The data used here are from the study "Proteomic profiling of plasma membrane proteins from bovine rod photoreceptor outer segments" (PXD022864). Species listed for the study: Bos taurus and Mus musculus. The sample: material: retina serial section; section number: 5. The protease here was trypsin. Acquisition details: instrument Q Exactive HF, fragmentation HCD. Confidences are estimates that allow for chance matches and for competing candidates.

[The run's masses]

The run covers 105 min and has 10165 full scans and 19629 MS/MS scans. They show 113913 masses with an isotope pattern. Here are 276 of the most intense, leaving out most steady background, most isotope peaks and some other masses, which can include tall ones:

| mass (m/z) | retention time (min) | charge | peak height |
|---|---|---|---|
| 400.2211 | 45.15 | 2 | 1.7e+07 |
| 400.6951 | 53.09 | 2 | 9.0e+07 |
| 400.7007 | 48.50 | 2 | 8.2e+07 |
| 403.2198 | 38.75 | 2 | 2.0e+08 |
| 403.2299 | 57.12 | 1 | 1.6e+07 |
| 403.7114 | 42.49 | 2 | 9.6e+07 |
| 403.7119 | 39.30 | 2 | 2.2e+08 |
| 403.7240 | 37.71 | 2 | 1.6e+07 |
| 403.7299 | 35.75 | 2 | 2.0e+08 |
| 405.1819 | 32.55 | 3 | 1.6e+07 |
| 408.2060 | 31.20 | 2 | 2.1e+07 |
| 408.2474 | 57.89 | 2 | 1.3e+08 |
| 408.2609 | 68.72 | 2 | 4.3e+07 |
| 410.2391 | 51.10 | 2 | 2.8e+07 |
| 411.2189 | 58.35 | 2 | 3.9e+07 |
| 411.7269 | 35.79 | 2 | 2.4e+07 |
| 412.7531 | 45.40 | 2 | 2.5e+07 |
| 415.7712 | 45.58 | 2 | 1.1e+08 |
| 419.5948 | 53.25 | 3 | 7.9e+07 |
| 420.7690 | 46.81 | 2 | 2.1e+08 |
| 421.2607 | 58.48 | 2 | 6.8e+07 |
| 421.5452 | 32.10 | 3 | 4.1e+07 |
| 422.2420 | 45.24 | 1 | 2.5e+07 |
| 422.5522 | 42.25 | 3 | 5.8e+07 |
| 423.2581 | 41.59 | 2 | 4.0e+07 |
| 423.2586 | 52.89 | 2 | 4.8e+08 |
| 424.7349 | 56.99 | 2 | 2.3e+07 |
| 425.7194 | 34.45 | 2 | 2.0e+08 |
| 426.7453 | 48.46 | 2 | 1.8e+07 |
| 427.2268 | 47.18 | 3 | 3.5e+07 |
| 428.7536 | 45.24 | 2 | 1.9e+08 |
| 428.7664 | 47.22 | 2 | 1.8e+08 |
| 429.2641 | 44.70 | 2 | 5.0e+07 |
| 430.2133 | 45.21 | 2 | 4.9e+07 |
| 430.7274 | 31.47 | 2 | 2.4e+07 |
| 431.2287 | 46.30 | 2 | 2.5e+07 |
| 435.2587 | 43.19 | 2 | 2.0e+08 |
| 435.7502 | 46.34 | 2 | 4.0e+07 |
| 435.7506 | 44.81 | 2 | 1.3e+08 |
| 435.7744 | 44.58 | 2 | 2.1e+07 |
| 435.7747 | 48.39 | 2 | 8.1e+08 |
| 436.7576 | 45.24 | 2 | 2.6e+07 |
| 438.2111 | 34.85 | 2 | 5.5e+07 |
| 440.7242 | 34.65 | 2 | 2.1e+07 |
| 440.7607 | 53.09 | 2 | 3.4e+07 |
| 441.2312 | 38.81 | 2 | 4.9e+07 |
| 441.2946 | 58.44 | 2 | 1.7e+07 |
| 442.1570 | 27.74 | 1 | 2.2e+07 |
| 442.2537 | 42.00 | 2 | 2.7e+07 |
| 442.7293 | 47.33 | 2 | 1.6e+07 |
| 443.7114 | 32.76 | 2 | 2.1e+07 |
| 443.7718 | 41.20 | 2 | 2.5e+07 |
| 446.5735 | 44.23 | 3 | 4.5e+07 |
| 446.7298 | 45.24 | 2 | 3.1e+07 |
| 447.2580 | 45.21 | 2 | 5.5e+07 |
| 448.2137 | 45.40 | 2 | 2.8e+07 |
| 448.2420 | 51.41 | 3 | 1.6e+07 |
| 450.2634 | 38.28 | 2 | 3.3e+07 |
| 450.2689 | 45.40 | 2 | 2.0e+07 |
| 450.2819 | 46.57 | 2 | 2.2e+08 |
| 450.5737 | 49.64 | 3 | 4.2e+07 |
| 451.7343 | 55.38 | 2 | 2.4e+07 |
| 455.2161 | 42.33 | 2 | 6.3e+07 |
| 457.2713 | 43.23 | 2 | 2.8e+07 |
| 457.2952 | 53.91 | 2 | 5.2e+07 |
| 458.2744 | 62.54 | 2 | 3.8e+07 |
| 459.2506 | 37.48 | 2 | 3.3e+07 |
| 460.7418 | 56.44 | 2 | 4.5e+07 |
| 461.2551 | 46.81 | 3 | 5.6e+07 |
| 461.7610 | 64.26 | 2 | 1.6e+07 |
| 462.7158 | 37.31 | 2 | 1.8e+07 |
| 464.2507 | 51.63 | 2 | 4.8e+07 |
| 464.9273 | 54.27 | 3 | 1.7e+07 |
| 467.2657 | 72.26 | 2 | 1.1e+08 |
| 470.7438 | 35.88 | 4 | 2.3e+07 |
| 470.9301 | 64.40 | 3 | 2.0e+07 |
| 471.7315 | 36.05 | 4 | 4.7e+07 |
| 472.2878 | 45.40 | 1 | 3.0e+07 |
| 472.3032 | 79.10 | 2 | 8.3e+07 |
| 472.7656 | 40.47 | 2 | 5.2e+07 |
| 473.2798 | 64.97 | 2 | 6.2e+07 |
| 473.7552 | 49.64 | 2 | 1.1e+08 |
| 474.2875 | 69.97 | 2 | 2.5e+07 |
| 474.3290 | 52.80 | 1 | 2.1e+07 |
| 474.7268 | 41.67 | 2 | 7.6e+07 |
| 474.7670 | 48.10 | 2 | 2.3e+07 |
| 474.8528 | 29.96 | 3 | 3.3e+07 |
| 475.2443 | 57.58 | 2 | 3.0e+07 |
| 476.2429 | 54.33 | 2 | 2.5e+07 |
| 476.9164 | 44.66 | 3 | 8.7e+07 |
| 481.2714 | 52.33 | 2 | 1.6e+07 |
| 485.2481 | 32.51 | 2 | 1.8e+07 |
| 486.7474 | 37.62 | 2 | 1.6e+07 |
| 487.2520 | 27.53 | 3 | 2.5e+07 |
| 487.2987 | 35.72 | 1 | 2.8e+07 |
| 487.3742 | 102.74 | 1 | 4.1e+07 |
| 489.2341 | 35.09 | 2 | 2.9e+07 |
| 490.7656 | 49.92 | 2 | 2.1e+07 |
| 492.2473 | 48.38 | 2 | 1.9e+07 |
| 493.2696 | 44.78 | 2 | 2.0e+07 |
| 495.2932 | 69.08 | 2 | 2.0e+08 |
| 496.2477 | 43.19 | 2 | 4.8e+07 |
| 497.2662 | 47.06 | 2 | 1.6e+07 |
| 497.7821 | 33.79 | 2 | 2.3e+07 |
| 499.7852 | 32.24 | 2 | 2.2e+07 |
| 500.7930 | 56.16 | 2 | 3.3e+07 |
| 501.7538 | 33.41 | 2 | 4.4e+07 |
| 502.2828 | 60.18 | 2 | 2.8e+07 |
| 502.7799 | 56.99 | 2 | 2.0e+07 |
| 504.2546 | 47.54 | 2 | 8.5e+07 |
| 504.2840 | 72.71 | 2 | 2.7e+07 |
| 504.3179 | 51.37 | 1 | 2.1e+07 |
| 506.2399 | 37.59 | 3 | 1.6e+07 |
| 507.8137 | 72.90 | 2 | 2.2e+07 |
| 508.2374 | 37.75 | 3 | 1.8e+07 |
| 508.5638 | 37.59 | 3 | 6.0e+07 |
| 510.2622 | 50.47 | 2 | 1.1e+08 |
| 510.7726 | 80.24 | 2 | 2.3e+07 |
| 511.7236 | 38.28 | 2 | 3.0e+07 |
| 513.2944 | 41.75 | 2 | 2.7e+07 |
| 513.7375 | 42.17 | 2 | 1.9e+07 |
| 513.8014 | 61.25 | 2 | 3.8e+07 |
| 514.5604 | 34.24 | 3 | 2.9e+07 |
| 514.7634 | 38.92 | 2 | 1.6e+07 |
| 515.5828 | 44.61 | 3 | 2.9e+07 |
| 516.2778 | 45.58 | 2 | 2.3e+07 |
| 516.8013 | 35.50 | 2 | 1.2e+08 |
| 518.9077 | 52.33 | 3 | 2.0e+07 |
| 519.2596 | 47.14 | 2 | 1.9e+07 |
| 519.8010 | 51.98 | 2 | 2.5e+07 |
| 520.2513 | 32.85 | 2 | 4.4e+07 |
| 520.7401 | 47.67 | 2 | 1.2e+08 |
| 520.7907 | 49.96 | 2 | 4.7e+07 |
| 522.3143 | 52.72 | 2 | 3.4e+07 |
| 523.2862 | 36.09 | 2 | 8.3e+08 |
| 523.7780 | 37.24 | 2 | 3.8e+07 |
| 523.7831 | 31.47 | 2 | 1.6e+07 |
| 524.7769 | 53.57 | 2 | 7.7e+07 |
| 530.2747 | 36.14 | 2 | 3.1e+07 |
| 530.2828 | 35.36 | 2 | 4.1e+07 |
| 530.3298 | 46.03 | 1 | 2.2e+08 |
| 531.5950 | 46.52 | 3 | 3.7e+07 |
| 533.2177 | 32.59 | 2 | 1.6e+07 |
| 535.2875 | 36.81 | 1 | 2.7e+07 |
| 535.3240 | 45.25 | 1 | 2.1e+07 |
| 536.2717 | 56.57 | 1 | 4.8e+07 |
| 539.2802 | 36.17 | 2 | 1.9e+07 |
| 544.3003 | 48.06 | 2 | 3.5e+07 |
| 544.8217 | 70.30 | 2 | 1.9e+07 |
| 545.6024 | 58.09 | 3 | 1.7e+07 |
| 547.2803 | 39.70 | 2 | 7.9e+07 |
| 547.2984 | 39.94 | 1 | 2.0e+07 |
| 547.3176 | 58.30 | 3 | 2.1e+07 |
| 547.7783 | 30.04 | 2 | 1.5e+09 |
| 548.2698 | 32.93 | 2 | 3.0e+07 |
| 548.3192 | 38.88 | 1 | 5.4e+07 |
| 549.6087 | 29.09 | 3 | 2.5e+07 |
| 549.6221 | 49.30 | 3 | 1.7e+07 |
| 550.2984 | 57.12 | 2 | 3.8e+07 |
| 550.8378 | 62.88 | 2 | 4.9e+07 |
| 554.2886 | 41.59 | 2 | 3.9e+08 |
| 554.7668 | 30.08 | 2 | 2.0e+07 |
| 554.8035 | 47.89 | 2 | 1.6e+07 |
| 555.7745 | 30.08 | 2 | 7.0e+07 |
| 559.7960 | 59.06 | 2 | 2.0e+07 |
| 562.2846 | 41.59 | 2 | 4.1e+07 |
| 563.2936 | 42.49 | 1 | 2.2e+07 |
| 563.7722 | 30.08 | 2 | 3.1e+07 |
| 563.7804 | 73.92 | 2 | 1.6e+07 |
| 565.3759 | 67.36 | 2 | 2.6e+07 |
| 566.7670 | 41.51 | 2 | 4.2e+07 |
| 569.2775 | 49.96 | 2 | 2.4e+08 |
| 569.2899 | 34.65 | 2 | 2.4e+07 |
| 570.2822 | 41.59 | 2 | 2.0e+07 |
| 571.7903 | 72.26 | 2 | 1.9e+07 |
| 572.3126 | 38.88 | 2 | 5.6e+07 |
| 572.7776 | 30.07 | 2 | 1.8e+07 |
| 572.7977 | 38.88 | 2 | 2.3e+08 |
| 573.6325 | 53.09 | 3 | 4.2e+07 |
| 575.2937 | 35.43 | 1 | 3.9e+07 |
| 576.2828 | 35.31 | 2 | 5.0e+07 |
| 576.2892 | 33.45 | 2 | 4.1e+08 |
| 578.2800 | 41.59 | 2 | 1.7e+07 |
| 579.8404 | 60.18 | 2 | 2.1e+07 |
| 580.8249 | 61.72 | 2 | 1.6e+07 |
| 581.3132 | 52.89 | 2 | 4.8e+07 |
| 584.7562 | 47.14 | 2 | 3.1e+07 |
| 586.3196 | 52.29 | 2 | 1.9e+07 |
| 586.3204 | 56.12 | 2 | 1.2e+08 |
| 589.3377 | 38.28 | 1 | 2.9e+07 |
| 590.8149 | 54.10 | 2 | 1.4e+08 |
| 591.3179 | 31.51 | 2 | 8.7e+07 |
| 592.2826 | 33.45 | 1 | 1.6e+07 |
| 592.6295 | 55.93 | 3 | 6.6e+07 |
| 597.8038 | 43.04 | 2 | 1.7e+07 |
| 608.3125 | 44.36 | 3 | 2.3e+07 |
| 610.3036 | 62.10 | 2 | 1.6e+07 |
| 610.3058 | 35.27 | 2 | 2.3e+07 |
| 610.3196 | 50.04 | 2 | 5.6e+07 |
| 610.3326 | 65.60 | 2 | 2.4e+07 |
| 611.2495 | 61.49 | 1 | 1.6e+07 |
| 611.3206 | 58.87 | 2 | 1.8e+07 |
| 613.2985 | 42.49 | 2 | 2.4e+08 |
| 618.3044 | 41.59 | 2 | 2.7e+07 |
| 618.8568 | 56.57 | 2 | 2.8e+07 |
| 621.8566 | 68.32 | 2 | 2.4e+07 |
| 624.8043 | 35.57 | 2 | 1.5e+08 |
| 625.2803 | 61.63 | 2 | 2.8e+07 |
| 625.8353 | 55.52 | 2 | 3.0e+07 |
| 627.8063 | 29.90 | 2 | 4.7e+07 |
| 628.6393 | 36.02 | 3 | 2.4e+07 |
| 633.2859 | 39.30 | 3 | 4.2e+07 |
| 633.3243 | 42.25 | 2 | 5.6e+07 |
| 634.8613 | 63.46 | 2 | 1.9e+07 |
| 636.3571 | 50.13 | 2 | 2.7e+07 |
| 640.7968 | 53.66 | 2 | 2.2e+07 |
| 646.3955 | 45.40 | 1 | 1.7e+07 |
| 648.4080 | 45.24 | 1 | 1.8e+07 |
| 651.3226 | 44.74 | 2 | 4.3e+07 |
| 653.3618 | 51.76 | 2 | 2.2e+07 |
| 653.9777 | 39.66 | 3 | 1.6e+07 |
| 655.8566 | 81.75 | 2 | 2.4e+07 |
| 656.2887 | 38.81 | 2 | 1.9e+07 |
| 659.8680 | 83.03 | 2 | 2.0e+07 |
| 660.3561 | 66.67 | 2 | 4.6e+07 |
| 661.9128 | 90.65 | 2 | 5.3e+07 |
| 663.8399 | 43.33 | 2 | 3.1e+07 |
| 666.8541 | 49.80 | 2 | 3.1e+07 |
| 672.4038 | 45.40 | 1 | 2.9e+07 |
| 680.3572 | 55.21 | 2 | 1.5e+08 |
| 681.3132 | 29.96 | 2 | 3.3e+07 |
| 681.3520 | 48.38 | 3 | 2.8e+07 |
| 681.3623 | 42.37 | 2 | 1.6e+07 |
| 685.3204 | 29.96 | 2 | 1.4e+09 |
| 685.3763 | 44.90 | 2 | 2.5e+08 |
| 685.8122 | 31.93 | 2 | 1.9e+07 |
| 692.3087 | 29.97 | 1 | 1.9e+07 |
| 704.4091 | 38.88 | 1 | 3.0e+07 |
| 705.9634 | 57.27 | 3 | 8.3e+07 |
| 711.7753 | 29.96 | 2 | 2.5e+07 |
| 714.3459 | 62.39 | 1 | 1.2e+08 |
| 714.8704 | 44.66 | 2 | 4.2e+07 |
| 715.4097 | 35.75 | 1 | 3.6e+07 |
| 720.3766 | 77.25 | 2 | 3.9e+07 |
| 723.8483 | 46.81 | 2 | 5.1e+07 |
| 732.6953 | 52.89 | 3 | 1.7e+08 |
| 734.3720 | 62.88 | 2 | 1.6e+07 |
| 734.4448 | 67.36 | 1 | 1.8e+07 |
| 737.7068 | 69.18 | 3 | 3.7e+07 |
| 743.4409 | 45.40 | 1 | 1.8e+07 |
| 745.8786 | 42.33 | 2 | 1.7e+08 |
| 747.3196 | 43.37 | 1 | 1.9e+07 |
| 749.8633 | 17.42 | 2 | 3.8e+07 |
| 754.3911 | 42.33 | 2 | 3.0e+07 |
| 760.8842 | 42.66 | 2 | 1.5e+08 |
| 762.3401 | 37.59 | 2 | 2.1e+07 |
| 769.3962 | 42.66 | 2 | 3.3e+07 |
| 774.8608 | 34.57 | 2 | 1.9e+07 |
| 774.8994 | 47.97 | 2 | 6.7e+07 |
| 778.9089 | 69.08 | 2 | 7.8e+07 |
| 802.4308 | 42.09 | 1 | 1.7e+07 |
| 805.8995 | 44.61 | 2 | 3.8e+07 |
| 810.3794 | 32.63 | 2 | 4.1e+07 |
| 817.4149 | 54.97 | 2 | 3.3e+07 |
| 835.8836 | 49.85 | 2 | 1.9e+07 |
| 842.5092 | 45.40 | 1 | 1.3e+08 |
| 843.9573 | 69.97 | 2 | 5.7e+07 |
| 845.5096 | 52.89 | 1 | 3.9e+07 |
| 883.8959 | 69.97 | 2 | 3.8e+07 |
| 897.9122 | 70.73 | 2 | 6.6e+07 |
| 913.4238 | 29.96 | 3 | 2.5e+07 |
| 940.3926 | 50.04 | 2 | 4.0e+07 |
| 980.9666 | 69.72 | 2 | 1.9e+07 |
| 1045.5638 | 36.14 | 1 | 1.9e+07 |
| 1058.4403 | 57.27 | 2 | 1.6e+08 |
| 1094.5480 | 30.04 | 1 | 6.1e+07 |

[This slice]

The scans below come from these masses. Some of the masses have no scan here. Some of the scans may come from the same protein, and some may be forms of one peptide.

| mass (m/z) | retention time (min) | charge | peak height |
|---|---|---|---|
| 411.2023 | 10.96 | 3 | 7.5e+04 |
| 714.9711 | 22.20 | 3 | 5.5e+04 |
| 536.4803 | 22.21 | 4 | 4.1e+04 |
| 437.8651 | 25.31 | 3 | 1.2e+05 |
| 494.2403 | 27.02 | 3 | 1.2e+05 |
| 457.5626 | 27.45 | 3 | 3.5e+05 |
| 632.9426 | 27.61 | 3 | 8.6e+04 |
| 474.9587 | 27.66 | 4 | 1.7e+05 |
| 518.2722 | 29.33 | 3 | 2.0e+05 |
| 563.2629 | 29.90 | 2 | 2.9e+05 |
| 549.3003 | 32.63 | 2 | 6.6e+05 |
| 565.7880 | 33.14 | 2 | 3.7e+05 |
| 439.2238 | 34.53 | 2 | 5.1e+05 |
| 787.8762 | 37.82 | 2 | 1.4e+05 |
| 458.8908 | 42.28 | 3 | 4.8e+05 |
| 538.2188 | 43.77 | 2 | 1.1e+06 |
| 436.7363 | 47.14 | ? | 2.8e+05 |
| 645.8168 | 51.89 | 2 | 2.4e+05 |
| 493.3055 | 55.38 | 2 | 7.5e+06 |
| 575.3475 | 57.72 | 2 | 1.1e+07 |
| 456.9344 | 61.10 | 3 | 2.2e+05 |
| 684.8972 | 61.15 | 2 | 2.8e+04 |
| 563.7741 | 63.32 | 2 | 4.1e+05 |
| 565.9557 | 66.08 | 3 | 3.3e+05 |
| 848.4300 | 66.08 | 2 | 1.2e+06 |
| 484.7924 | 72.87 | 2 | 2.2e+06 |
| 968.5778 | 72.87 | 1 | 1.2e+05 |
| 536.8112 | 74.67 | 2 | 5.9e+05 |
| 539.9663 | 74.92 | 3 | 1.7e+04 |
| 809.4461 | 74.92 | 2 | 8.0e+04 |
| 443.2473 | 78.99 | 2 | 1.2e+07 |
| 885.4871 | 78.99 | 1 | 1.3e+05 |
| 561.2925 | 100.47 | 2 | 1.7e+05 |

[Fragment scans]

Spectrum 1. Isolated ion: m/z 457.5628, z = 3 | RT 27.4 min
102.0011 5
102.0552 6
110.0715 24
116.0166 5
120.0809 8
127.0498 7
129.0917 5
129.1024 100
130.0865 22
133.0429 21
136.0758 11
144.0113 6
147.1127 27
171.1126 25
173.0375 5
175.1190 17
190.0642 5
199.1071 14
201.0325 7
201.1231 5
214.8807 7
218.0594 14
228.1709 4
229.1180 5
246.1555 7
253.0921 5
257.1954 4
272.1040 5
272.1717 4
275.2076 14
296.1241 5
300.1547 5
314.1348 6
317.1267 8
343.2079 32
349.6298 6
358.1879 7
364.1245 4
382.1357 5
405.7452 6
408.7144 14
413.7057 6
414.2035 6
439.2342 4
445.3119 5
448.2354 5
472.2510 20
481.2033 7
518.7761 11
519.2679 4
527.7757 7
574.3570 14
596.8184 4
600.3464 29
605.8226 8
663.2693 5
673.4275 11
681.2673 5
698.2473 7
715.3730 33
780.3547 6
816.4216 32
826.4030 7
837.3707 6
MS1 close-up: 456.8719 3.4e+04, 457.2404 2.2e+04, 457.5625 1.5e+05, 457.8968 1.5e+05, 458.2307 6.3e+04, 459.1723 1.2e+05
Best hit: C(cam)GVEDHVEAVKK - 99%
Fragment annotation: 129.1024 y1-H2O | 147.1127 y1 | 110.0715 immonium H | 130.0865 y1-NH3 | 133.0429 a1 | 275.2076 y2 | 218.0594 b2 | 574.3570 y5 | 673.4275 y6 | 518.7761 y9-H2O^2+ | 317.1267 b3 | 605.8226 y11^2+ | 481.2033 internal-VEDH | 527.7757 y9^2+ | 698.2473 b6 | 405.7452 y7^2+ | 349.6298 b6^2+ | 102.0552 immonium E | 300.1547 internal-VEA | 382.1357 internal-EDH | 190.0642 a2 | 445.3119 y4 | 364.1245 internal-EDH-H2O | 257.1954 y2-H2O | 519.2679 y9-NH3^2+ | 596.8184 y11-H2O^2+

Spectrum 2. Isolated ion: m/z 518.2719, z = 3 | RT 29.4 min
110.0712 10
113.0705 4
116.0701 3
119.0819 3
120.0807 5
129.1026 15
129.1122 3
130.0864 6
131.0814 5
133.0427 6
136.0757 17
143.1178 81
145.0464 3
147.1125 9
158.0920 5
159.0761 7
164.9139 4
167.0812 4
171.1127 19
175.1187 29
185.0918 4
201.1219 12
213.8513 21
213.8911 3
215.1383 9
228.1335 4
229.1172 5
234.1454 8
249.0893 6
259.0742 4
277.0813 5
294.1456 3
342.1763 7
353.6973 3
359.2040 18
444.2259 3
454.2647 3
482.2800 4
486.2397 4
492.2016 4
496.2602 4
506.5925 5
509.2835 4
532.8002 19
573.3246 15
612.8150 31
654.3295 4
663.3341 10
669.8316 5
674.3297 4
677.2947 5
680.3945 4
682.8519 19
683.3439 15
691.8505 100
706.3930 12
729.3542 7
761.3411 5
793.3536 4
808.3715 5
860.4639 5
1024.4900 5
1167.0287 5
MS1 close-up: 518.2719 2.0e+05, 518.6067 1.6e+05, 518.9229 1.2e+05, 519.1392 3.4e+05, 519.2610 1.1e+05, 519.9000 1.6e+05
Best hit: GLGTC(cam)TTRPIHPSR - 99%
Fragment annotation: 691.8505 y12^2+ | 143.1178 a2 | 612.8150 y10^2+ | 175.1187 y1 | 682.8519 y12-H2O^2+ | 171.1127 b2 | 532.8002 y9^2+ | 359.2040 y3 | 683.3439 y12-NH3^2+ | 706.3930 y6 | 663.3341 y11^2+ | 110.0712 immonium H | 342.1763 y3-NH3 | 159.0761 internal-GT | 133.0427 immonium C(cam) | 131.0814 internal-GT-CO | 158.0920 y1-NH3 | 496.2602 y4 | 185.0918 internal-PS | 167.0812 internal-PS-H2O | 482.2800 y8^2+ | 228.1335 b3 | 654.3295 y11-H2O^2+ | 129.1122 immonium R | 353.6973 y6^2+

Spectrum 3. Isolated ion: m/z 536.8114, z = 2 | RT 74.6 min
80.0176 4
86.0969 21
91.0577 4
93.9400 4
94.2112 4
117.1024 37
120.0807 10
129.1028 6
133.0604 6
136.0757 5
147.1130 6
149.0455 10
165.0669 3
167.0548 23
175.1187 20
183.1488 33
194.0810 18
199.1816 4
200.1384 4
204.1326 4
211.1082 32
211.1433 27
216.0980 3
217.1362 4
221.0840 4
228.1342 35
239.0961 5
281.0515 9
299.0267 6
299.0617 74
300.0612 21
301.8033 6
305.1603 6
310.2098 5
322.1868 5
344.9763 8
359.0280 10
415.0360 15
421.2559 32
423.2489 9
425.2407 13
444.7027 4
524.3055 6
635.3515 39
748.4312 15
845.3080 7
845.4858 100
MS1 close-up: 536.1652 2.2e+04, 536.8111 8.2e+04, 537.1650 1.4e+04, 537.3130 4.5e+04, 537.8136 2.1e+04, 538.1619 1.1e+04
Best hit: VQPLVDVFR - 99%
Fragment annotation: 845.4858 y7 | 635.3515 y5 | 228.1342 b2 | 183.1488 internal-PL-CO | 211.1082 b2-NH3 | 421.2559 y3 | 211.1433 internal-PL | 86.0969 immonium L/I | 175.1187 y1 | 748.4312 y6 | 425.2407 internal-PLVD | 120.0807 immonium F | 423.2489 y7^2+ | 524.3055 internal-PLVDV | 305.1603 y2-NH3 | 322.1868 y2 | 310.2098 internal-PLV | 200.1384 a2

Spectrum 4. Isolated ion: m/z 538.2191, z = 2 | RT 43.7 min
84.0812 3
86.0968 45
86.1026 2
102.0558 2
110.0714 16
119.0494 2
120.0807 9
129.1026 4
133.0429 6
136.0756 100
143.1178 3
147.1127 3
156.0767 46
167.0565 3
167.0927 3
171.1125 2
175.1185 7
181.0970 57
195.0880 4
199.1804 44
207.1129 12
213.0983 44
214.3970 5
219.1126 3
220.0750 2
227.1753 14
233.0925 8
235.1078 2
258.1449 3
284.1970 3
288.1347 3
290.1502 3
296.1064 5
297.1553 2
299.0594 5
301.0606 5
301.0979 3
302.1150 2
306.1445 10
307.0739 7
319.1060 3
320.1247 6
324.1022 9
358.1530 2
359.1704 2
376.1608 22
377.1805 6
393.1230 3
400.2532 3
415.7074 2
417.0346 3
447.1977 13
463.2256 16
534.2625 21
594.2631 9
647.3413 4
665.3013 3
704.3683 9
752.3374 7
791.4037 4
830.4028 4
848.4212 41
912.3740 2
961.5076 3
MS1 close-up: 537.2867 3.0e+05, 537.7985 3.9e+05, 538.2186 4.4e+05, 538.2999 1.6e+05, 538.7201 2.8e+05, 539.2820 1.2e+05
Best hit: YC(cam)SAFAYGH - 99%
Fragment annotation: 136.0756 immonium Y | 156.0767 y1 | 213.0983 y2 | 376.1608 y3 | 110.0714 immonium H | 447.1977 y4 | 207.1129 internal-AY-CO | 306.1445 internal-SAF | 120.0807 immonium F | 324.1022 b2 | 594.2631 y5 | 752.3374 y7 | 377.1805 internal-SAFA | 133.0429 immonium C(cam) | 296.1064 a2 | 195.0880 y2-H2O | 319.1060 internal-C(cam)SA | 665.3013 y6 | 219.1126 internal-AF | 393.1230 b3-H2O | 290.1502 internal-AFA | 301.0979 internal-C(cam)SA-H2O | 288.1347 internal-SAF-H2O | 912.3740 y8 | 235.1078 internal-AY | 358.1530 y3-H2O

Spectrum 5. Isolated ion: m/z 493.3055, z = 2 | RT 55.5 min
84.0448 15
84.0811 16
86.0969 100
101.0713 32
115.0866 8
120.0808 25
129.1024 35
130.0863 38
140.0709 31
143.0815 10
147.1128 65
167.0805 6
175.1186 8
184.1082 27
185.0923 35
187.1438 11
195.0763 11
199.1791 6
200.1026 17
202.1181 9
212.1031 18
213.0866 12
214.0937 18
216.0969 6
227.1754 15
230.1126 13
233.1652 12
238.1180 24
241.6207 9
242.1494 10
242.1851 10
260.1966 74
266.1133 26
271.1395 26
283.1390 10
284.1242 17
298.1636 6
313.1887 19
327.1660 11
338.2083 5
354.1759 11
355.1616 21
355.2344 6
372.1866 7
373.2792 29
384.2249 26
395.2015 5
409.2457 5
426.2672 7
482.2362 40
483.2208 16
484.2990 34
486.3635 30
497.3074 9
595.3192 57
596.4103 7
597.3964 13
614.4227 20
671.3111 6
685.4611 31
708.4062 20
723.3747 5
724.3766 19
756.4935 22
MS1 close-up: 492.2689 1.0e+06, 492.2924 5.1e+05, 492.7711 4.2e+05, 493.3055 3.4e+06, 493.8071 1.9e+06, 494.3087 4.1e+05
Best hit: QTAAQLILK - 99%
Fragment annotation: 86.0969 immonium L/I | 260.1966 y2 | 147.1128 y1 | 595.3192 b6-H2O | 482.2362 b5-H2O | 130.0863 y1-NH3 | 129.1024 y1-H2O | 484.2990 precursor-H2O^2+ | 101.0713 a1 | 685.4611 y6 | 486.3635 y4 | 373.2792 y3 | 384.2249 internal-AAQL | 271.1395 internal-AAQ | 756.4935 y7 | 355.1616 b4-NH3 | 708.4062 b7-H2O | 614.4227 y5 | 313.1887 internal-AQL | 212.1031 b2-H2O | 284.1242 b3-NH3 | 200.1026 internal-AQ | 483.2208 b5-NH3 | 84.0811 immonium K-NH3 | 84.0448 immonium Q-NH3 | 227.1754 internal-LI | 597.3964 y5-NH3 | 230.1126 b2 | 213.0866 b2-NH3 | 354.1759 b4-H2O | 242.1851 y2-H2O | 143.0815 internal-AA | 283.1390 b3-H2O | 242.1494 internal-QL | 202.1181 a2 | 115.0866 internal-AA-CO | 372.1866 b4 | 426.2672 internal-AQLI | 355.2344 internal-QLI | 199.1791 internal-LI-CO

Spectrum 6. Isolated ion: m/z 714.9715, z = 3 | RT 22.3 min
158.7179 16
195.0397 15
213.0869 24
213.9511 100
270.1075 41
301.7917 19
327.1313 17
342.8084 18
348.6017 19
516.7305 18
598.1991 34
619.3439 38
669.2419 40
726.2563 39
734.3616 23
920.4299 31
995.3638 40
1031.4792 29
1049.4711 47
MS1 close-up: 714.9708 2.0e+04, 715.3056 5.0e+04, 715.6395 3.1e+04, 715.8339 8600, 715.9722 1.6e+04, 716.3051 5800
Best hit: HADNC(cam)AGPDGVEGEN(deam)GGETKK - 85%
Fragment annotation: 1049.4711 y10 | 270.1075 internal-GPD | 669.2419 b6 | 995.3638 b10 | 726.2563 b7 | 619.3439 y6 | 598.1991 b5 | 920.4299 y9 | 1031.4792 y10-H2O | 213.0869 internal-PD | 734.3616 y7 | 516.7305 y10-NH3^2+ | 327.1313 internal-GPDG

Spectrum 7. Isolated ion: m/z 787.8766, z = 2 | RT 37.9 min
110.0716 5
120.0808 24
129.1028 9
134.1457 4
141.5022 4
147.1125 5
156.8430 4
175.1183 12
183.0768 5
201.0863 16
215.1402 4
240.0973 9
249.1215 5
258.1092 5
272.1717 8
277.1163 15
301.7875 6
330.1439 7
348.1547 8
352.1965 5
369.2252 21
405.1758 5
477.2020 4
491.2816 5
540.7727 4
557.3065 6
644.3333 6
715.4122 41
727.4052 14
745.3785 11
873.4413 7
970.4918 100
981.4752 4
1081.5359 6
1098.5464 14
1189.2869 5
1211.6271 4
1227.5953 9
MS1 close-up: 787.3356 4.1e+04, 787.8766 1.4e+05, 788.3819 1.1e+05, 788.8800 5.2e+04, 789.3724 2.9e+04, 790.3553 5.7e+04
Best hit: EAFEQPQTSSTPPR - 99%
Fragment annotation: 970.4918 y9 | 120.0808 immonium F | 369.2252 y3 | 201.0863 b2 | 277.1163 internal-FE | 1098.5464 y10 | 175.1183 y1 | 745.3785 y7 | 240.0973 internal-EQ-H2O | 1227.5953 y11 | 272.1717 y2 | 348.1547 b3 | 873.4413 y8 | 330.1439 b3-H2O | 557.3065 y5 | 644.3333 y6 | 1081.5359 y10-NH3 | 258.1092 internal-EQ | 249.1215 internal-FE-CO | 352.1965 y3-NH3 | 405.1758 internal-FEQ | 183.0768 b2-H2O | 540.7727 y10-H2O^2+ | 477.2020 b4

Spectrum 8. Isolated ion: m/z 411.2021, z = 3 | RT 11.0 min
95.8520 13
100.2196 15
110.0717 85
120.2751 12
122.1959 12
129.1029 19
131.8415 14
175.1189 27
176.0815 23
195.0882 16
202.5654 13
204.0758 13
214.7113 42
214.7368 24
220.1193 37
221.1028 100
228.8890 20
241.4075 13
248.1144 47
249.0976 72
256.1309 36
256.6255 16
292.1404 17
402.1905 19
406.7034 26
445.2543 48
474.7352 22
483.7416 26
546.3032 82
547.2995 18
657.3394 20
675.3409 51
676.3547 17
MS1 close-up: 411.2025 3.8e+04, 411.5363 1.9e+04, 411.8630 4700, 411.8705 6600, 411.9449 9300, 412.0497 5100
Best hit: QHPGHETAAQR - 99%
Fragment annotation: 110.0717 immonium H | 546.3032 y5 | 249.0976 b2-NH3 | 675.3409 y6 | 445.2543 y4 | 248.1144 b2-H2O | 175.1189 y1 | 483.7416 y9^2+ | 406.7034 y7^2+ | 474.7352 y9-H2O^2+ | 657.3394 y6-H2O | 402.1905 b4-H2O | 292.1404 internal-HPG | 195.0882 internal-GH

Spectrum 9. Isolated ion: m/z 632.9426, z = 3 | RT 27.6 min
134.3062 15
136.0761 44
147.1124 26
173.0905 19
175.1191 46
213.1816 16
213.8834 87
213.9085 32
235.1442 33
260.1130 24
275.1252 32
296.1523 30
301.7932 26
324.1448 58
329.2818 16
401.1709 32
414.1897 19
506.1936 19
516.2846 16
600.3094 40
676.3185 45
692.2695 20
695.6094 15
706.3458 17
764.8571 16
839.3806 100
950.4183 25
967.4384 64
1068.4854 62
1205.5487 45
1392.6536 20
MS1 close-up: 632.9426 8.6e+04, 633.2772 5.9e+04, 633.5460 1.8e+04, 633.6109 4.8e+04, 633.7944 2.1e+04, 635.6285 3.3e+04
Best hit: AC(cam)HHWHTQYC(cam)NNIR - 99%
Fragment annotation: 839.3806 y6 | 967.4384 y7 | 1068.4854 y8 | 324.1448 internal-HW | 175.1191 y1 | 1205.5487 y9 | 676.3185 y5 | 136.0761 immonium Y | 275.1252 internal-HH | 296.1523 internal-HW-CO | 950.4183 y7-NH3 | 692.2695 b5 | 506.1936 b4 | 516.2846 y4

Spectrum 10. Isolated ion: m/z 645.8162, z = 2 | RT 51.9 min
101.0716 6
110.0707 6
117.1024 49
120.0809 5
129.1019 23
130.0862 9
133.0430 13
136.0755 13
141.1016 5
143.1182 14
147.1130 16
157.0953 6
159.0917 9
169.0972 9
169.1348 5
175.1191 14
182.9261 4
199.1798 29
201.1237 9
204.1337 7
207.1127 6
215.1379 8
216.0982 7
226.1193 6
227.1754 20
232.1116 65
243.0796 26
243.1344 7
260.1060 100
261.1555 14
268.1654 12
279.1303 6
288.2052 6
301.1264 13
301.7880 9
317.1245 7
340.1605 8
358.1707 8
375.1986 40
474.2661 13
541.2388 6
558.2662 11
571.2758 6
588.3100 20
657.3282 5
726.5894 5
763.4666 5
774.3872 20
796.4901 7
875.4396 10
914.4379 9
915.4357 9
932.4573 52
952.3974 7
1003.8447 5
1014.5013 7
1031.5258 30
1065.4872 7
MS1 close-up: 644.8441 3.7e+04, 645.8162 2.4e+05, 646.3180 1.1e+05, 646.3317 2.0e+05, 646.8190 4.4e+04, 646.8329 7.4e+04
Best hit: VC(cam)VGTWNVNGGK - 99%
Fragment annotation: 260.1060 b2 | 232.1116 a2 | 932.4573 y9 | 375.1986 y4 | 1031.5258 y10 | 129.1019 y1-H2O | 588.3100 y6 | 774.3872 y7 | 147.1130 y1 | 261.1555 y3 | 133.0430 immonium C(cam) | 301.1264 internal-WN | 474.2661 y5 | 875.4396 y8 | 915.4357 y9-NH3 | 159.0917 immonium W | 130.0862 y1-NH3 | 358.1707 y4-NH3 | 1014.5013 y10-NH3 | 204.1337 y2 | 157.0953 internal-VG

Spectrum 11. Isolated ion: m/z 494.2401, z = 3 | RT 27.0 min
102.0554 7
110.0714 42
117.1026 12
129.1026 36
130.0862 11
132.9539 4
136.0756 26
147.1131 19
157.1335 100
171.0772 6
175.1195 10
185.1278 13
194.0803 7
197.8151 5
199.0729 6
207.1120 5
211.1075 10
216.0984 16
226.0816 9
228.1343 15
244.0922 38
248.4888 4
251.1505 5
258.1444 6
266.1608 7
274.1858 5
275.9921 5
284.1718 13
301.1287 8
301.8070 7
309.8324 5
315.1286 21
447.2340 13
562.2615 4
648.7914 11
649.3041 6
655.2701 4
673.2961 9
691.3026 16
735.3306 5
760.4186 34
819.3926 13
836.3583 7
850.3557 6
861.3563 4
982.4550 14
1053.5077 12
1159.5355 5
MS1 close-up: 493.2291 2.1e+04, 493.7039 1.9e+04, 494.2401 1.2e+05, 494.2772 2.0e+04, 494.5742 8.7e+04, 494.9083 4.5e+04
Best hit: AINEAYKEDYHK - 99%
Fragment annotation: 157.1335 a2 | 110.0714 immonium H | 244.0922 internal-NE | 129.1026 y1-H2O | 136.0756 immonium Y | 315.1286 internal-NEA | 147.1131 y1 | 216.0984 internal-NE-CO | 691.3026 y5 | 228.1343 internal-IN | 982.4550 y7 | 819.3926 y6 | 185.1278 b2 | 284.1718 y2 | 447.2340 y3 | 1053.5077 y8 | 648.7914 y10^2+ | 130.0862 y1-NH3 | 226.0816 internal-NE-H2O | 673.2961 y5-H2O | 301.1287 internal-YH | 266.1608 y2-H2O | 102.0554 immonium E | 258.1444 internal-KE | 562.2615 y4

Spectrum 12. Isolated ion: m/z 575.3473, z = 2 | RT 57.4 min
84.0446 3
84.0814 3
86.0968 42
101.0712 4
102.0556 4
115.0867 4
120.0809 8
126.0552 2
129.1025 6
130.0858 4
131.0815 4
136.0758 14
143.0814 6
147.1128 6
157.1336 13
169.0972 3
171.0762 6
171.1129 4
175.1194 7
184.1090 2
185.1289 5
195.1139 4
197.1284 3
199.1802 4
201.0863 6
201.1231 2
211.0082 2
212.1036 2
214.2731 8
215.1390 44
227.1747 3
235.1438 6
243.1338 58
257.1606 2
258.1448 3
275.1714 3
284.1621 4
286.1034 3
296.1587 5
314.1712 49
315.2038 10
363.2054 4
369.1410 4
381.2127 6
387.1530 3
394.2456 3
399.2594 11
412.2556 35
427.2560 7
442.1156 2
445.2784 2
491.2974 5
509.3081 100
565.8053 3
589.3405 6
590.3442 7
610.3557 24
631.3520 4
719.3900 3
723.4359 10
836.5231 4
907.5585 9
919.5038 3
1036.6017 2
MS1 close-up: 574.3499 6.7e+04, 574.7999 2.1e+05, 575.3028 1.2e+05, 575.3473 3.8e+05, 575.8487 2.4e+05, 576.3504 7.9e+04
Best hit: LEAIITPPPAK - 99%
Fragment annotation: 509.3081 y5 | 243.1338 b2 | 314.1712 b3 | 215.1390 a2 | 86.0968 immonium L/I | 412.2556 y4 | 610.3557 y6 | 157.1336 internal-AI-CO | 399.2594 a4 | 723.4359 y7 | 315.2038 y3 | 907.5585 y9 | 427.2560 b4 | 129.1025 y1-H2O | 201.0863 internal-EA | 147.1128 y1 | 296.1587 b3-H2O | 185.1289 internal-AI | 102.0556 immonium E | 199.1802 internal-II-CO | 130.0858 y1-NH3 | 836.5231 y8 | 363.2054 internal-PPPA | 195.1139 internal-PP | 394.2456 y4-H2O | 227.1747 internal-II | 169.0972 internal-PA | 84.0814 immonium K-NH3 | 84.0446 immonium E-H2O | 445.2784 y9-H2O^2+ | 201.1231 y2-NH3 | 1036.6017 y10

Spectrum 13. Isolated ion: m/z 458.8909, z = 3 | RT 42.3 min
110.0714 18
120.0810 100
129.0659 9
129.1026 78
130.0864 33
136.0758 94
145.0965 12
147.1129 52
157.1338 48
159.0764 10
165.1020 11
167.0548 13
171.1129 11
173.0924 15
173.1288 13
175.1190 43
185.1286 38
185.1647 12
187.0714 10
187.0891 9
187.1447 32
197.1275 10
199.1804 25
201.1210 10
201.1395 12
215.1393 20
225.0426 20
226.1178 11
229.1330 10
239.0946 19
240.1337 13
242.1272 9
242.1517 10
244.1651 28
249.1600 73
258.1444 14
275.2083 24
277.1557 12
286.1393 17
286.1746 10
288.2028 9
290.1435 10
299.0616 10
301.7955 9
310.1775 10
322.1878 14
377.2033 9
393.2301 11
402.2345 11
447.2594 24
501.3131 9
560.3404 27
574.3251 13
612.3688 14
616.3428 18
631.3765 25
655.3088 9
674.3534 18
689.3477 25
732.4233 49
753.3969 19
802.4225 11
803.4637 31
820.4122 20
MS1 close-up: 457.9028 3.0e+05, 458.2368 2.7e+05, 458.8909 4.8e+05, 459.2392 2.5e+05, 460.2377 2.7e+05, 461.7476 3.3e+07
Best hit: FC(cam)NTVHDIVNR - 65%
Fragment annotation: 120.0810 immonium F | 175.1190 y1 | 753.3969 y6 | 110.0714 immonium H | 616.3428 y5 | 501.3131 y4 | 377.2033 y6^2+

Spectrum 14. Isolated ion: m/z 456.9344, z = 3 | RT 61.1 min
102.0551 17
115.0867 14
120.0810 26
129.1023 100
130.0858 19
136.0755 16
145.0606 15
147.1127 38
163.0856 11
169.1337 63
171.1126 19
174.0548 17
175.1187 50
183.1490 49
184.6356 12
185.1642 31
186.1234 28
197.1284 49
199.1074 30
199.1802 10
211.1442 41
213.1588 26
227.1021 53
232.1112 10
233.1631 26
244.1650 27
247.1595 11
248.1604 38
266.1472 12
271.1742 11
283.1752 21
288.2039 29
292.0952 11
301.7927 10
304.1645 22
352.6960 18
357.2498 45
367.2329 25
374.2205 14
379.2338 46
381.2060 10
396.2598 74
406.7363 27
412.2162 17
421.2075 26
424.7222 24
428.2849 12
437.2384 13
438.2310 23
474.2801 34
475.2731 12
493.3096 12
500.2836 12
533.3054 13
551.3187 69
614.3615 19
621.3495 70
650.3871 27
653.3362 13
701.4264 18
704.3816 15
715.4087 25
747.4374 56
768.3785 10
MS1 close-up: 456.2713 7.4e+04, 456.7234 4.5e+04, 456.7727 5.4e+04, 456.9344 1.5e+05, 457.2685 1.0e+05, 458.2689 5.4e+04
Best hit: GKPLPEPVLW(kyn)TK - 90%
Fragment annotation: 129.1023 y1-H2O | 396.2598 b4 | 551.3187 y4 | 747.4374 y6 | 379.2338 b4-NH3 | 248.1604 y2 | 147.1127 y1 | 186.1234 b2 | 650.3871 y5 | 421.2075 y3-NH3 | 438.2310 y3 | 283.1752 b3 | 130.0858 y1-NH3 | 102.0551 immonium E | 374.2205 y6^2+ | 533.3054 y4-H2O | 437.2384 internal-PLPE | 493.3096 b5 | 500.2836 internal-PVLW(kyn) | 266.1472 b3-NH3 | 247.1595 b5^2+

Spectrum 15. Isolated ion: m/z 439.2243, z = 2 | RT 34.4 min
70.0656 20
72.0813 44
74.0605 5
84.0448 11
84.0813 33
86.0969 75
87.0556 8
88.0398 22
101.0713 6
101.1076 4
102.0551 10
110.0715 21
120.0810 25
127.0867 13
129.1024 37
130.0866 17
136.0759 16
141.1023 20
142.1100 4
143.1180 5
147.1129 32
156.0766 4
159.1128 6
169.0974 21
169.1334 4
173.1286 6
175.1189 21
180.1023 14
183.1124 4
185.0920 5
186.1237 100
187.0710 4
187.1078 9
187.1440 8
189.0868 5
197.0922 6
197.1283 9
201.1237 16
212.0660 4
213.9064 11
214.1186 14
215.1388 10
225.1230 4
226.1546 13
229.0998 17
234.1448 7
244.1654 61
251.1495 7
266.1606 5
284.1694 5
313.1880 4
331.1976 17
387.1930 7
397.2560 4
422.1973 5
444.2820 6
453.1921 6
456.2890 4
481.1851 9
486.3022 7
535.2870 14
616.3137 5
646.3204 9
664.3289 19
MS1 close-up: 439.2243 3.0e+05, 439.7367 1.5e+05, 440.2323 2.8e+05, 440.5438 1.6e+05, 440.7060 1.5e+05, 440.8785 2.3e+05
Best hit: NVEGFSPK - 99%
Fragment annotation: 186.1237 a2 | 244.1654 y2 | 72.0813 immonium V | 129.1024 y1-H2O | 84.0813 immonium K-NH3 | 147.1129 y1 | 120.0810 immonium F | 70.0656 immonium P | 664.3289 y6 | 331.1976 y3 | 130.0866 y1-NH3 | 214.1186 b2 | 535.2870 y5 | 226.1546 y2-H2O | 84.0448 immonium E-H2O | 102.0551 immonium E | 646.3204 y6-H2O | 87.0556 a1 | 197.0922 b2-NH3 | 185.0920 internal-SP | 101.1076 immonium K | 187.0710 internal-EG | 313.1880 y3-H2O

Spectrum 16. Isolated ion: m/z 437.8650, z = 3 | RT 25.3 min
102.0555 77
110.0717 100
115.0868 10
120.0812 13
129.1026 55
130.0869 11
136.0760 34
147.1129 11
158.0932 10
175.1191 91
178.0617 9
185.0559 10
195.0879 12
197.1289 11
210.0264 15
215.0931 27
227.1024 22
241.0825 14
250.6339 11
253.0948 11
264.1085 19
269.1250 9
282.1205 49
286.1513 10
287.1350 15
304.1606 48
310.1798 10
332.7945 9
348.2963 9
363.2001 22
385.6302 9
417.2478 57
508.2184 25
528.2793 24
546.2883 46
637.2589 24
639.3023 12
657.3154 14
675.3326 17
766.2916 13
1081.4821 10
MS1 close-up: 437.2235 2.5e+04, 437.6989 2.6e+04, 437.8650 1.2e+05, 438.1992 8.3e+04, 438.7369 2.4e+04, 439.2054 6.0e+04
Best hit: SGHPEEEELER - 99%
Fragment annotation: 110.0717 immonium H | 175.1191 y1 | 102.0555 immonium E | 417.2478 y3 | 282.1205 b3 | 304.1606 y2 | 546.2883 y4 | 508.2184 b5 | 637.2589 b6 | 528.2793 y4-H2O | 227.1024 internal-PE | 264.1085 b3-H2O | 675.3326 y5 | 287.1350 y2-NH3 | 657.3154 y5-H2O | 195.0879 internal-GH | 158.0932 y1-NH3 | 286.1513 y2-H2O

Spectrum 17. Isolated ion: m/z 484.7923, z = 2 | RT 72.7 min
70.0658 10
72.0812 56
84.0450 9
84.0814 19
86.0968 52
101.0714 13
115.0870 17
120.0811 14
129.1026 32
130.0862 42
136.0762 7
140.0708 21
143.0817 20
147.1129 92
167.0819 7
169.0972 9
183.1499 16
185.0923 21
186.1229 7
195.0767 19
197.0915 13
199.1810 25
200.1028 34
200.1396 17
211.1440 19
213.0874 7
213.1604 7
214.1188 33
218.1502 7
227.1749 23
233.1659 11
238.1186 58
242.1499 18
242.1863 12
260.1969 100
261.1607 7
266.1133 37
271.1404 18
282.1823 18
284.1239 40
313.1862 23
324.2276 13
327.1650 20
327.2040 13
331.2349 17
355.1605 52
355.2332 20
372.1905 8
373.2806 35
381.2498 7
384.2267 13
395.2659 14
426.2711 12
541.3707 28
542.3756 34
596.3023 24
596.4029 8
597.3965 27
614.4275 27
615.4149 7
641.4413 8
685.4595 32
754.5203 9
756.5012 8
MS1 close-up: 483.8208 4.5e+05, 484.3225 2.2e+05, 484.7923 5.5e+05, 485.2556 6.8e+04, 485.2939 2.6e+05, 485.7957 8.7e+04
Relative to scan 5, the neutral mass is about 17.03 Da lighter. Recurring here: that scan's y1, y2, y3, y5, y6 and y7. Shifted by that mass: that scan's b2 to 213.0874, b4 to 355.1605.
Best hit: (pyro)-QTAAQLILK - 99%
Fragment annotation: 260.1969 y2 | 147.1129 y1 | 355.1605 b4 | 86.0968 immonium L/I | 130.0862 y1-NH3 | 284.1239 b3 | 266.1133 b3-H2O | 373.2806 y3 | 200.1028 internal-AQ | 685.4595 y6 | 129.1026 y1-H2O | 597.3965 y5-NH3 | 614.4275 y5 | 199.1810 internal-LI-CO | 596.3023 b6 | 227.1749 internal-LI | 313.1862 internal-AQL | 185.0923 a2 | 327.1650 a4 | 355.2332 internal-QLI | 143.0817 internal-AA | 84.0814 immonium K-NH3 | 195.0767 b2-H2O | 242.1499 internal-QL | 271.1404 internal-AAQ | 115.0870 internal-AA-CO | 101.0714 immonium Q | 384.2267 internal-AAQL | 426.2711 internal-AQLI | 242.1863 y2-H2O | 84.0450 a1 | 372.1905 internal-TAAQ | 756.5012 y7 | 213.0874 b2

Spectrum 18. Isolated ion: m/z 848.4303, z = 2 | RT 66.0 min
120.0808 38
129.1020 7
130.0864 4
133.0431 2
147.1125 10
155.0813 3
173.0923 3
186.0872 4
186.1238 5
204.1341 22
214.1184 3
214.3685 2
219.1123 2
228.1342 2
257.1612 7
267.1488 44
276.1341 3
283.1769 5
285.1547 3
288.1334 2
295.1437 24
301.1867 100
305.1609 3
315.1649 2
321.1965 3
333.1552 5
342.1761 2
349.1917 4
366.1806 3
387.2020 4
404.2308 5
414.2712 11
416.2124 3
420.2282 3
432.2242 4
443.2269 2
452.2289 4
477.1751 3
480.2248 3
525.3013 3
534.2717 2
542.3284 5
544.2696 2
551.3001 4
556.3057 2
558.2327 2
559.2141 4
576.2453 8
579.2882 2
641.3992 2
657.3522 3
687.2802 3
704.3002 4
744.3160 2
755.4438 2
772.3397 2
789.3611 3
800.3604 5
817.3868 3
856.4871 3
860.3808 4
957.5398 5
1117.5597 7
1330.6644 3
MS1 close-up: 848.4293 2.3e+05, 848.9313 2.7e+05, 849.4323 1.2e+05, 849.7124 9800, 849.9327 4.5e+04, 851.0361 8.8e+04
Best hit: FFAGGVC(cam)TTNVQIPGK - 99%
Fragment annotation: 301.1867 y3 | 267.1488 a2 | 120.0808 immonium F | 295.1437 b2 | 204.1341 y2 | 414.2712 y4 | 147.1125 y1 | 1117.5597 y10 | 129.1020 y1-H2O | 957.5398 y9 | 542.3284 y5 | 186.1238 y2-H2O | 283.1769 y3-H2O | 333.1552 internal-FAGG | 551.3001 a6 | 130.0864 y1-NH3 | 452.2289 a5 | 186.0872 internal-AGG | 366.1806 b3 | 285.1547 internal-AGGV | 155.0813 internal-PG | 276.1341 internal-FAG | 856.4871 y8 | 416.2124 internal-TTNV | 525.3013 y5-NH3 | 477.1751 internal-C(cam)TTN | 480.2248 b5 | 214.1184 internal-NV | 1330.6644 y13 | 315.1649 internal-TNV | 228.1342 internal-VQ | 641.3992 y6 | 443.2269 internal-TNVQ | 133.0431 immonium C(cam) | 342.1761 internal-NVQ | 579.2882 b6 | 755.4438 y7 | 219.1123 internal-FA

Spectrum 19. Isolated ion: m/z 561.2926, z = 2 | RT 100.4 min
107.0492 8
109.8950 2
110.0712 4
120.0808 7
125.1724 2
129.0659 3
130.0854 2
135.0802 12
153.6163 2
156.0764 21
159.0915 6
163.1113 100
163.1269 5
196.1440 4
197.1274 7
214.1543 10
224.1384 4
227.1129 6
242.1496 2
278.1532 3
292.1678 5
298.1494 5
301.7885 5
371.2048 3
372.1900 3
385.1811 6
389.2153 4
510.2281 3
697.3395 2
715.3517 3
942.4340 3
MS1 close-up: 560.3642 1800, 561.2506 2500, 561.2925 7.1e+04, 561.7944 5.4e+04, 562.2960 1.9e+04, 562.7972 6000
Best hit: QLFNC(cam)QALK - 25%
Fragment annotation: 214.1543 a2 | 120.0808 immonium F | 389.2153 b3 | 224.1384 b2-H2O | 371.2048 b3-H2O | 372.1900 b3-NH3 | 242.1496 b2 | 130.0854 y1-NH3

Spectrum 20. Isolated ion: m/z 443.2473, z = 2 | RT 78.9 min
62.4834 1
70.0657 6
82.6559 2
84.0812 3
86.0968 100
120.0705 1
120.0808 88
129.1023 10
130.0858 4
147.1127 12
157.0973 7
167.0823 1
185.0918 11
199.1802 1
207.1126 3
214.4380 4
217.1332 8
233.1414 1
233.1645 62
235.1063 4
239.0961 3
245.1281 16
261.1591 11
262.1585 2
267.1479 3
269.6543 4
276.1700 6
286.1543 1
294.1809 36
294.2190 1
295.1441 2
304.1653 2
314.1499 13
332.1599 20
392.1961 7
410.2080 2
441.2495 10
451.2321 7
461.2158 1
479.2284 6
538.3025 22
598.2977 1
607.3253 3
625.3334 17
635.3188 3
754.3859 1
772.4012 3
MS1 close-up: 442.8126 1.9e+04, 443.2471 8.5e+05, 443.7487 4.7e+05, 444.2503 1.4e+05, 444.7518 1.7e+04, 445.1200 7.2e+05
Best hit: LFSPFFK - 99%
Fragment annotation: 86.0968 immonium L/I | 120.0808 immonium F | 233.1645 a2 | 294.1809 y2 | 538.3025 y4 | 332.1599 internal-FSP | 625.3334 y5 | 245.1281 internal-PF | 314.1499 internal-FSP-H2O | 147.1127 y1 | 261.1591 b2 | 185.0918 internal-SP | 441.2495 y3 | 129.1023 y1-H2O | 217.1332 internal-PF-CO | 157.0973 internal-SP-CO | 392.1961 internal-PFF | 479.2284 internal-FSPF | 276.1700 y2-H2O | 70.0657 immonium P | 130.0858 y1-NH3 | 269.6543 y4^2+ | 235.1063 internal-FS | 267.1479 internal-FF-CO | 84.0812 immonium K-NH3 | 607.3253 y5-H2O | 207.1126 internal-FS-CO | 772.4012 y6 | 304.1653 y5-H2O^2+ | 295.1441 internal-FF | 754.3859 y6-H2O | 167.0823 internal-SP-H2O

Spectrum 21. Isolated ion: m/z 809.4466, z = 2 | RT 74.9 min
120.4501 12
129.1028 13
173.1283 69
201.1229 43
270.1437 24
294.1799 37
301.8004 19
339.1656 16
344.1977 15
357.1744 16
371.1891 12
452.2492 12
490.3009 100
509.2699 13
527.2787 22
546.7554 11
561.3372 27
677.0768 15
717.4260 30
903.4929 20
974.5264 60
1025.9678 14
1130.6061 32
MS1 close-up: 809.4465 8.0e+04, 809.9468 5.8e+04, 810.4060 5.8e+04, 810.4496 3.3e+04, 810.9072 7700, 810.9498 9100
Best hit: TVSSLGVAADGVAPVFK - 99%
Fragment annotation: 490.3009 y4 | 173.1283 a2 | 974.5264 y10 | 201.1229 b2 | 294.1799 y2 | 1130.6061 y12 | 717.4260 y7 | 561.3372 y5 | 270.1437 b3-H2O | 527.2787 b6-H2O | 903.4929 y9 | 357.1744 b4-H2O | 344.1977 internal-PVF | 129.1028 y1-H2O | 452.2492 y9^2+

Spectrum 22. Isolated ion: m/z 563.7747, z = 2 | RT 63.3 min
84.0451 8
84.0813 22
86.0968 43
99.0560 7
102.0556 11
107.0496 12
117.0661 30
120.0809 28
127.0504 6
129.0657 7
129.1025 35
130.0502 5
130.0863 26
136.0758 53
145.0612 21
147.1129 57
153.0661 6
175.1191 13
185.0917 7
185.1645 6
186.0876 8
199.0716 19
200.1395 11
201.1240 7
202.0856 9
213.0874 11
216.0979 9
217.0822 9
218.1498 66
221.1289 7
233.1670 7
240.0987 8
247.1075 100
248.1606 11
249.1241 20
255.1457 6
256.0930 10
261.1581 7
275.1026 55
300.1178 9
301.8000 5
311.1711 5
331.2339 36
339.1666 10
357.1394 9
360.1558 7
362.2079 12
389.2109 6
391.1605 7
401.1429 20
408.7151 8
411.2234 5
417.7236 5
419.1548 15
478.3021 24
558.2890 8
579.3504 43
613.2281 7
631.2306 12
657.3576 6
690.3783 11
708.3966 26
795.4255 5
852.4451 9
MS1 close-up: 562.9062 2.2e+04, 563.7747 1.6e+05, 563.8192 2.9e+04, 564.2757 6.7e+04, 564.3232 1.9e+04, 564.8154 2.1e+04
Best hit: (pyro)-QYGSETFLAK - 99%
Fragment annotation: 247.1075 a2 | 218.1498 y2 | 147.1129 y1 | 275.1026 b2 | 136.0758 immonium Y | 86.0968 immonium L/I | 579.3504 y5 | 331.2339 y3 | 129.1025 y1-H2O | 117.0661 internal-GS-CO | 120.0809 immonium F | 130.0863 y1-NH3 | 708.3966 y6 | 478.3021 y4 | 84.0813 immonium K-NH3 | 145.0612 internal-GS | 401.1429 b4-H2O | 249.1241 internal-TF | 199.0716 internal-SE-H2O | 419.1548 b4 | 362.2079 internal-TFL | 631.2306 b6-H2O | 200.1395 y2-H2O | 102.0556 immonium E | 690.3783 y6-H2O | 852.4451 y8 | 217.0822 internal-SE | 84.0451 a1 | 391.1605 a4 | 261.1581 internal-FL | 201.1240 y2-NH3 | 233.1670 internal-FL-CO | 221.1289 internal-TF-CO | 389.2109 y7-H2O^2+ | 127.0504 internal-GS-H2O | 795.4255 y7 | 417.7236 y8-H2O^2+

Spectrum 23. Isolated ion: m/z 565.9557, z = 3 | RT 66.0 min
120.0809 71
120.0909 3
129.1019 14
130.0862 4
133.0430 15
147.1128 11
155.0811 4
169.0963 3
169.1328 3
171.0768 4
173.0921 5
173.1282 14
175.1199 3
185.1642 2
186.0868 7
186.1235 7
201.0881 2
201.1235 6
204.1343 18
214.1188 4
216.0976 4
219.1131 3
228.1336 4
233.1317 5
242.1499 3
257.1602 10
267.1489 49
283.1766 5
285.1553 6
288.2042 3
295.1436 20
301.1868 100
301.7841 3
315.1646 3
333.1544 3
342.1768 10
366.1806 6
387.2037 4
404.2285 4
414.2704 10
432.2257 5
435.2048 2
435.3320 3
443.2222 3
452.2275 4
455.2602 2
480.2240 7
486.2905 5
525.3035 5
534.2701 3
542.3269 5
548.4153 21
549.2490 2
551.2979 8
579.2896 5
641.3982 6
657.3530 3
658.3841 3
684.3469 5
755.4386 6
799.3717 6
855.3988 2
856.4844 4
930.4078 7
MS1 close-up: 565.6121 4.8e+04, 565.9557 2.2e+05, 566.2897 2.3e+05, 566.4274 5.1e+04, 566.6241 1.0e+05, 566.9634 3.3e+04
Same neutral mass as scan 18, in a different charge state and at about the same time. Shared peaks include that scan's y1, y2, y3, y4, y5, y6, y7 and y8.
Best hit: FFAGGVC(cam)TTNVQIPGK - 99%
Fragment annotation: 301.1868 y3 | 120.0809 immonium F | 267.1489 a2 | 295.1436 b2 | 204.1343 y2 | 133.0430 immonium C(cam) | 129.1019 y1-H2O | 147.1128 y1 | 414.2704 y4 | 342.1768 internal-NVQ | 551.2979 a6 | 480.2240 b5 | 186.1235 y2-H2O | 186.0868 internal-AGG | 366.1806 b3 | 285.1553 internal-AGGV | 755.4386 y7 | 641.3982 y6 | 542.3269 y5 | 579.2896 b6 | 283.1766 y3-H2O | 525.3035 y5-NH3 | 452.2275 a5 | 856.4844 y8 | 155.0811 internal-PG | 214.1188 internal-NV | 228.1336 internal-VQ | 216.0976 internal-TN | 130.0862 y1-NH3 | 242.1499 internal-QI | 443.2222 internal-TNVQ | 219.1131 internal-FA | 333.1544 internal-FAGG | 315.1646 internal-TNV | 455.2602 internal-NVQI

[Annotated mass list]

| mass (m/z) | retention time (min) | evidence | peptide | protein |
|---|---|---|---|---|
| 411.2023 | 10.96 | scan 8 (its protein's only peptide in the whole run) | QHPGHETAAQR | Impdh1 (rests on one peptide) |
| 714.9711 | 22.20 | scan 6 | HADNC(cam)AGPDGVEGEN(deam)GGETKK | Ctcf |
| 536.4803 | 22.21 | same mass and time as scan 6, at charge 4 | HADNC(cam)AGPDGVEGEN(deam)GGETKK | Ctcf |
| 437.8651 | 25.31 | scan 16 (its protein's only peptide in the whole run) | SGHPEEEELER | Pard3b (rests on one peptide) |
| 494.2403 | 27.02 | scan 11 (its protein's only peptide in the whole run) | AINEAYKEDYHK | Anxa6 (rests on one peptide) |
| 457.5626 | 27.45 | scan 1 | C(cam)GVEDHVEAVKK | Aarsd1 |
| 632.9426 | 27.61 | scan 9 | AC(cam)HHWHTQYC(cam)NNIR | Uba1 |
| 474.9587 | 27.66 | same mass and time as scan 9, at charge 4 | AC(cam)HHWHTQYC(cam)NNIR | Uba1 |
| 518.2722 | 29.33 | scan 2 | GLGTC(cam)TTRPIHPSR | Nif3l1 |
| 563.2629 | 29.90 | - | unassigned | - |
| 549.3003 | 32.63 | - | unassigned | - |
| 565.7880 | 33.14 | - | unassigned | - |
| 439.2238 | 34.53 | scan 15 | NVEGFSPK | Trnt1 |
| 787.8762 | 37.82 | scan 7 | EAFEQPQTSSTPPR | Map2k6 |
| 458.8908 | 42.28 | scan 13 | FC(cam)NTVHDIVNR (uncertain) | Cpsf3, if the peptide is right |
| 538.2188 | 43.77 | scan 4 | YC(cam)SAFAYGH | Rdh12 |
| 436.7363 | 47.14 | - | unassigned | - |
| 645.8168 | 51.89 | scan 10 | VC(cam)VGTWNVNGGK | Synj1 |
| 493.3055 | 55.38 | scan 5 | QTAAQLILK | Macroh2a1 |
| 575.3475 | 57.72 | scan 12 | LEAIITPPPAK | Macroh2a1 |
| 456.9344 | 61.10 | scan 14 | GKPLPEPVLW(kyn)TK | Cadm2 |
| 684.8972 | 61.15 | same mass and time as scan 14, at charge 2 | GKPLPEPVLW(kyn)TK | Cadm2 |
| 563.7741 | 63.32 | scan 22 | (pyro)-QYGSETFLAK | Cct8 |
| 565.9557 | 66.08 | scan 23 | FFAGGVC(cam)TTNVQIPGK | Rdh12 |
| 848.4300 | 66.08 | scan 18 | FFAGGVC(cam)TTNVQIPGK | Rdh12 |
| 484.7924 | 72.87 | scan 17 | (pyro)-QTAAQLILK | Macroh2a1 |
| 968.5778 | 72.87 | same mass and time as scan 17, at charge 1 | (pyro)-QTAAQLILK | Macroh2a1 |
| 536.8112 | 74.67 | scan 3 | VQPLVDVFR | Tdrd7 |
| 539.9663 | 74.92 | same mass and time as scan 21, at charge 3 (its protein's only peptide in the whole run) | TVSSLGVAADGVAPVFK | Wbp4 (rests on one peptide) |
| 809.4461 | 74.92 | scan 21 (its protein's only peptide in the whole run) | TVSSLGVAADGVAPVFK | Wbp4 (rests on one peptide) |
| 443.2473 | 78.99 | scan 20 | LFSPFFK | Rdh12 |
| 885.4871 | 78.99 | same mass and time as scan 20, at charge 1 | LFSPFFK | Rdh12 |
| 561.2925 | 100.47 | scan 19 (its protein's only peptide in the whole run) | QLFNC(cam)QALK (only a guess) | LRRC7, if the peptide is right (rests on one peptide) |

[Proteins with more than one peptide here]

- Scans 4, 18, 20 and 23: 3 peptides of Retinol dehydrogenase 12 (Rdh12, Q8BYK4). These scans cover residues 25-40, 194-202 and 250-256 of its 316 residues.
- Scans 5, 12 and 17: 2 peptides of Core histone macro-H2A.1 (Macroh2a1, Q9QZQ8). These scans cover residues 124-134 and 321-329 of its 369 residues.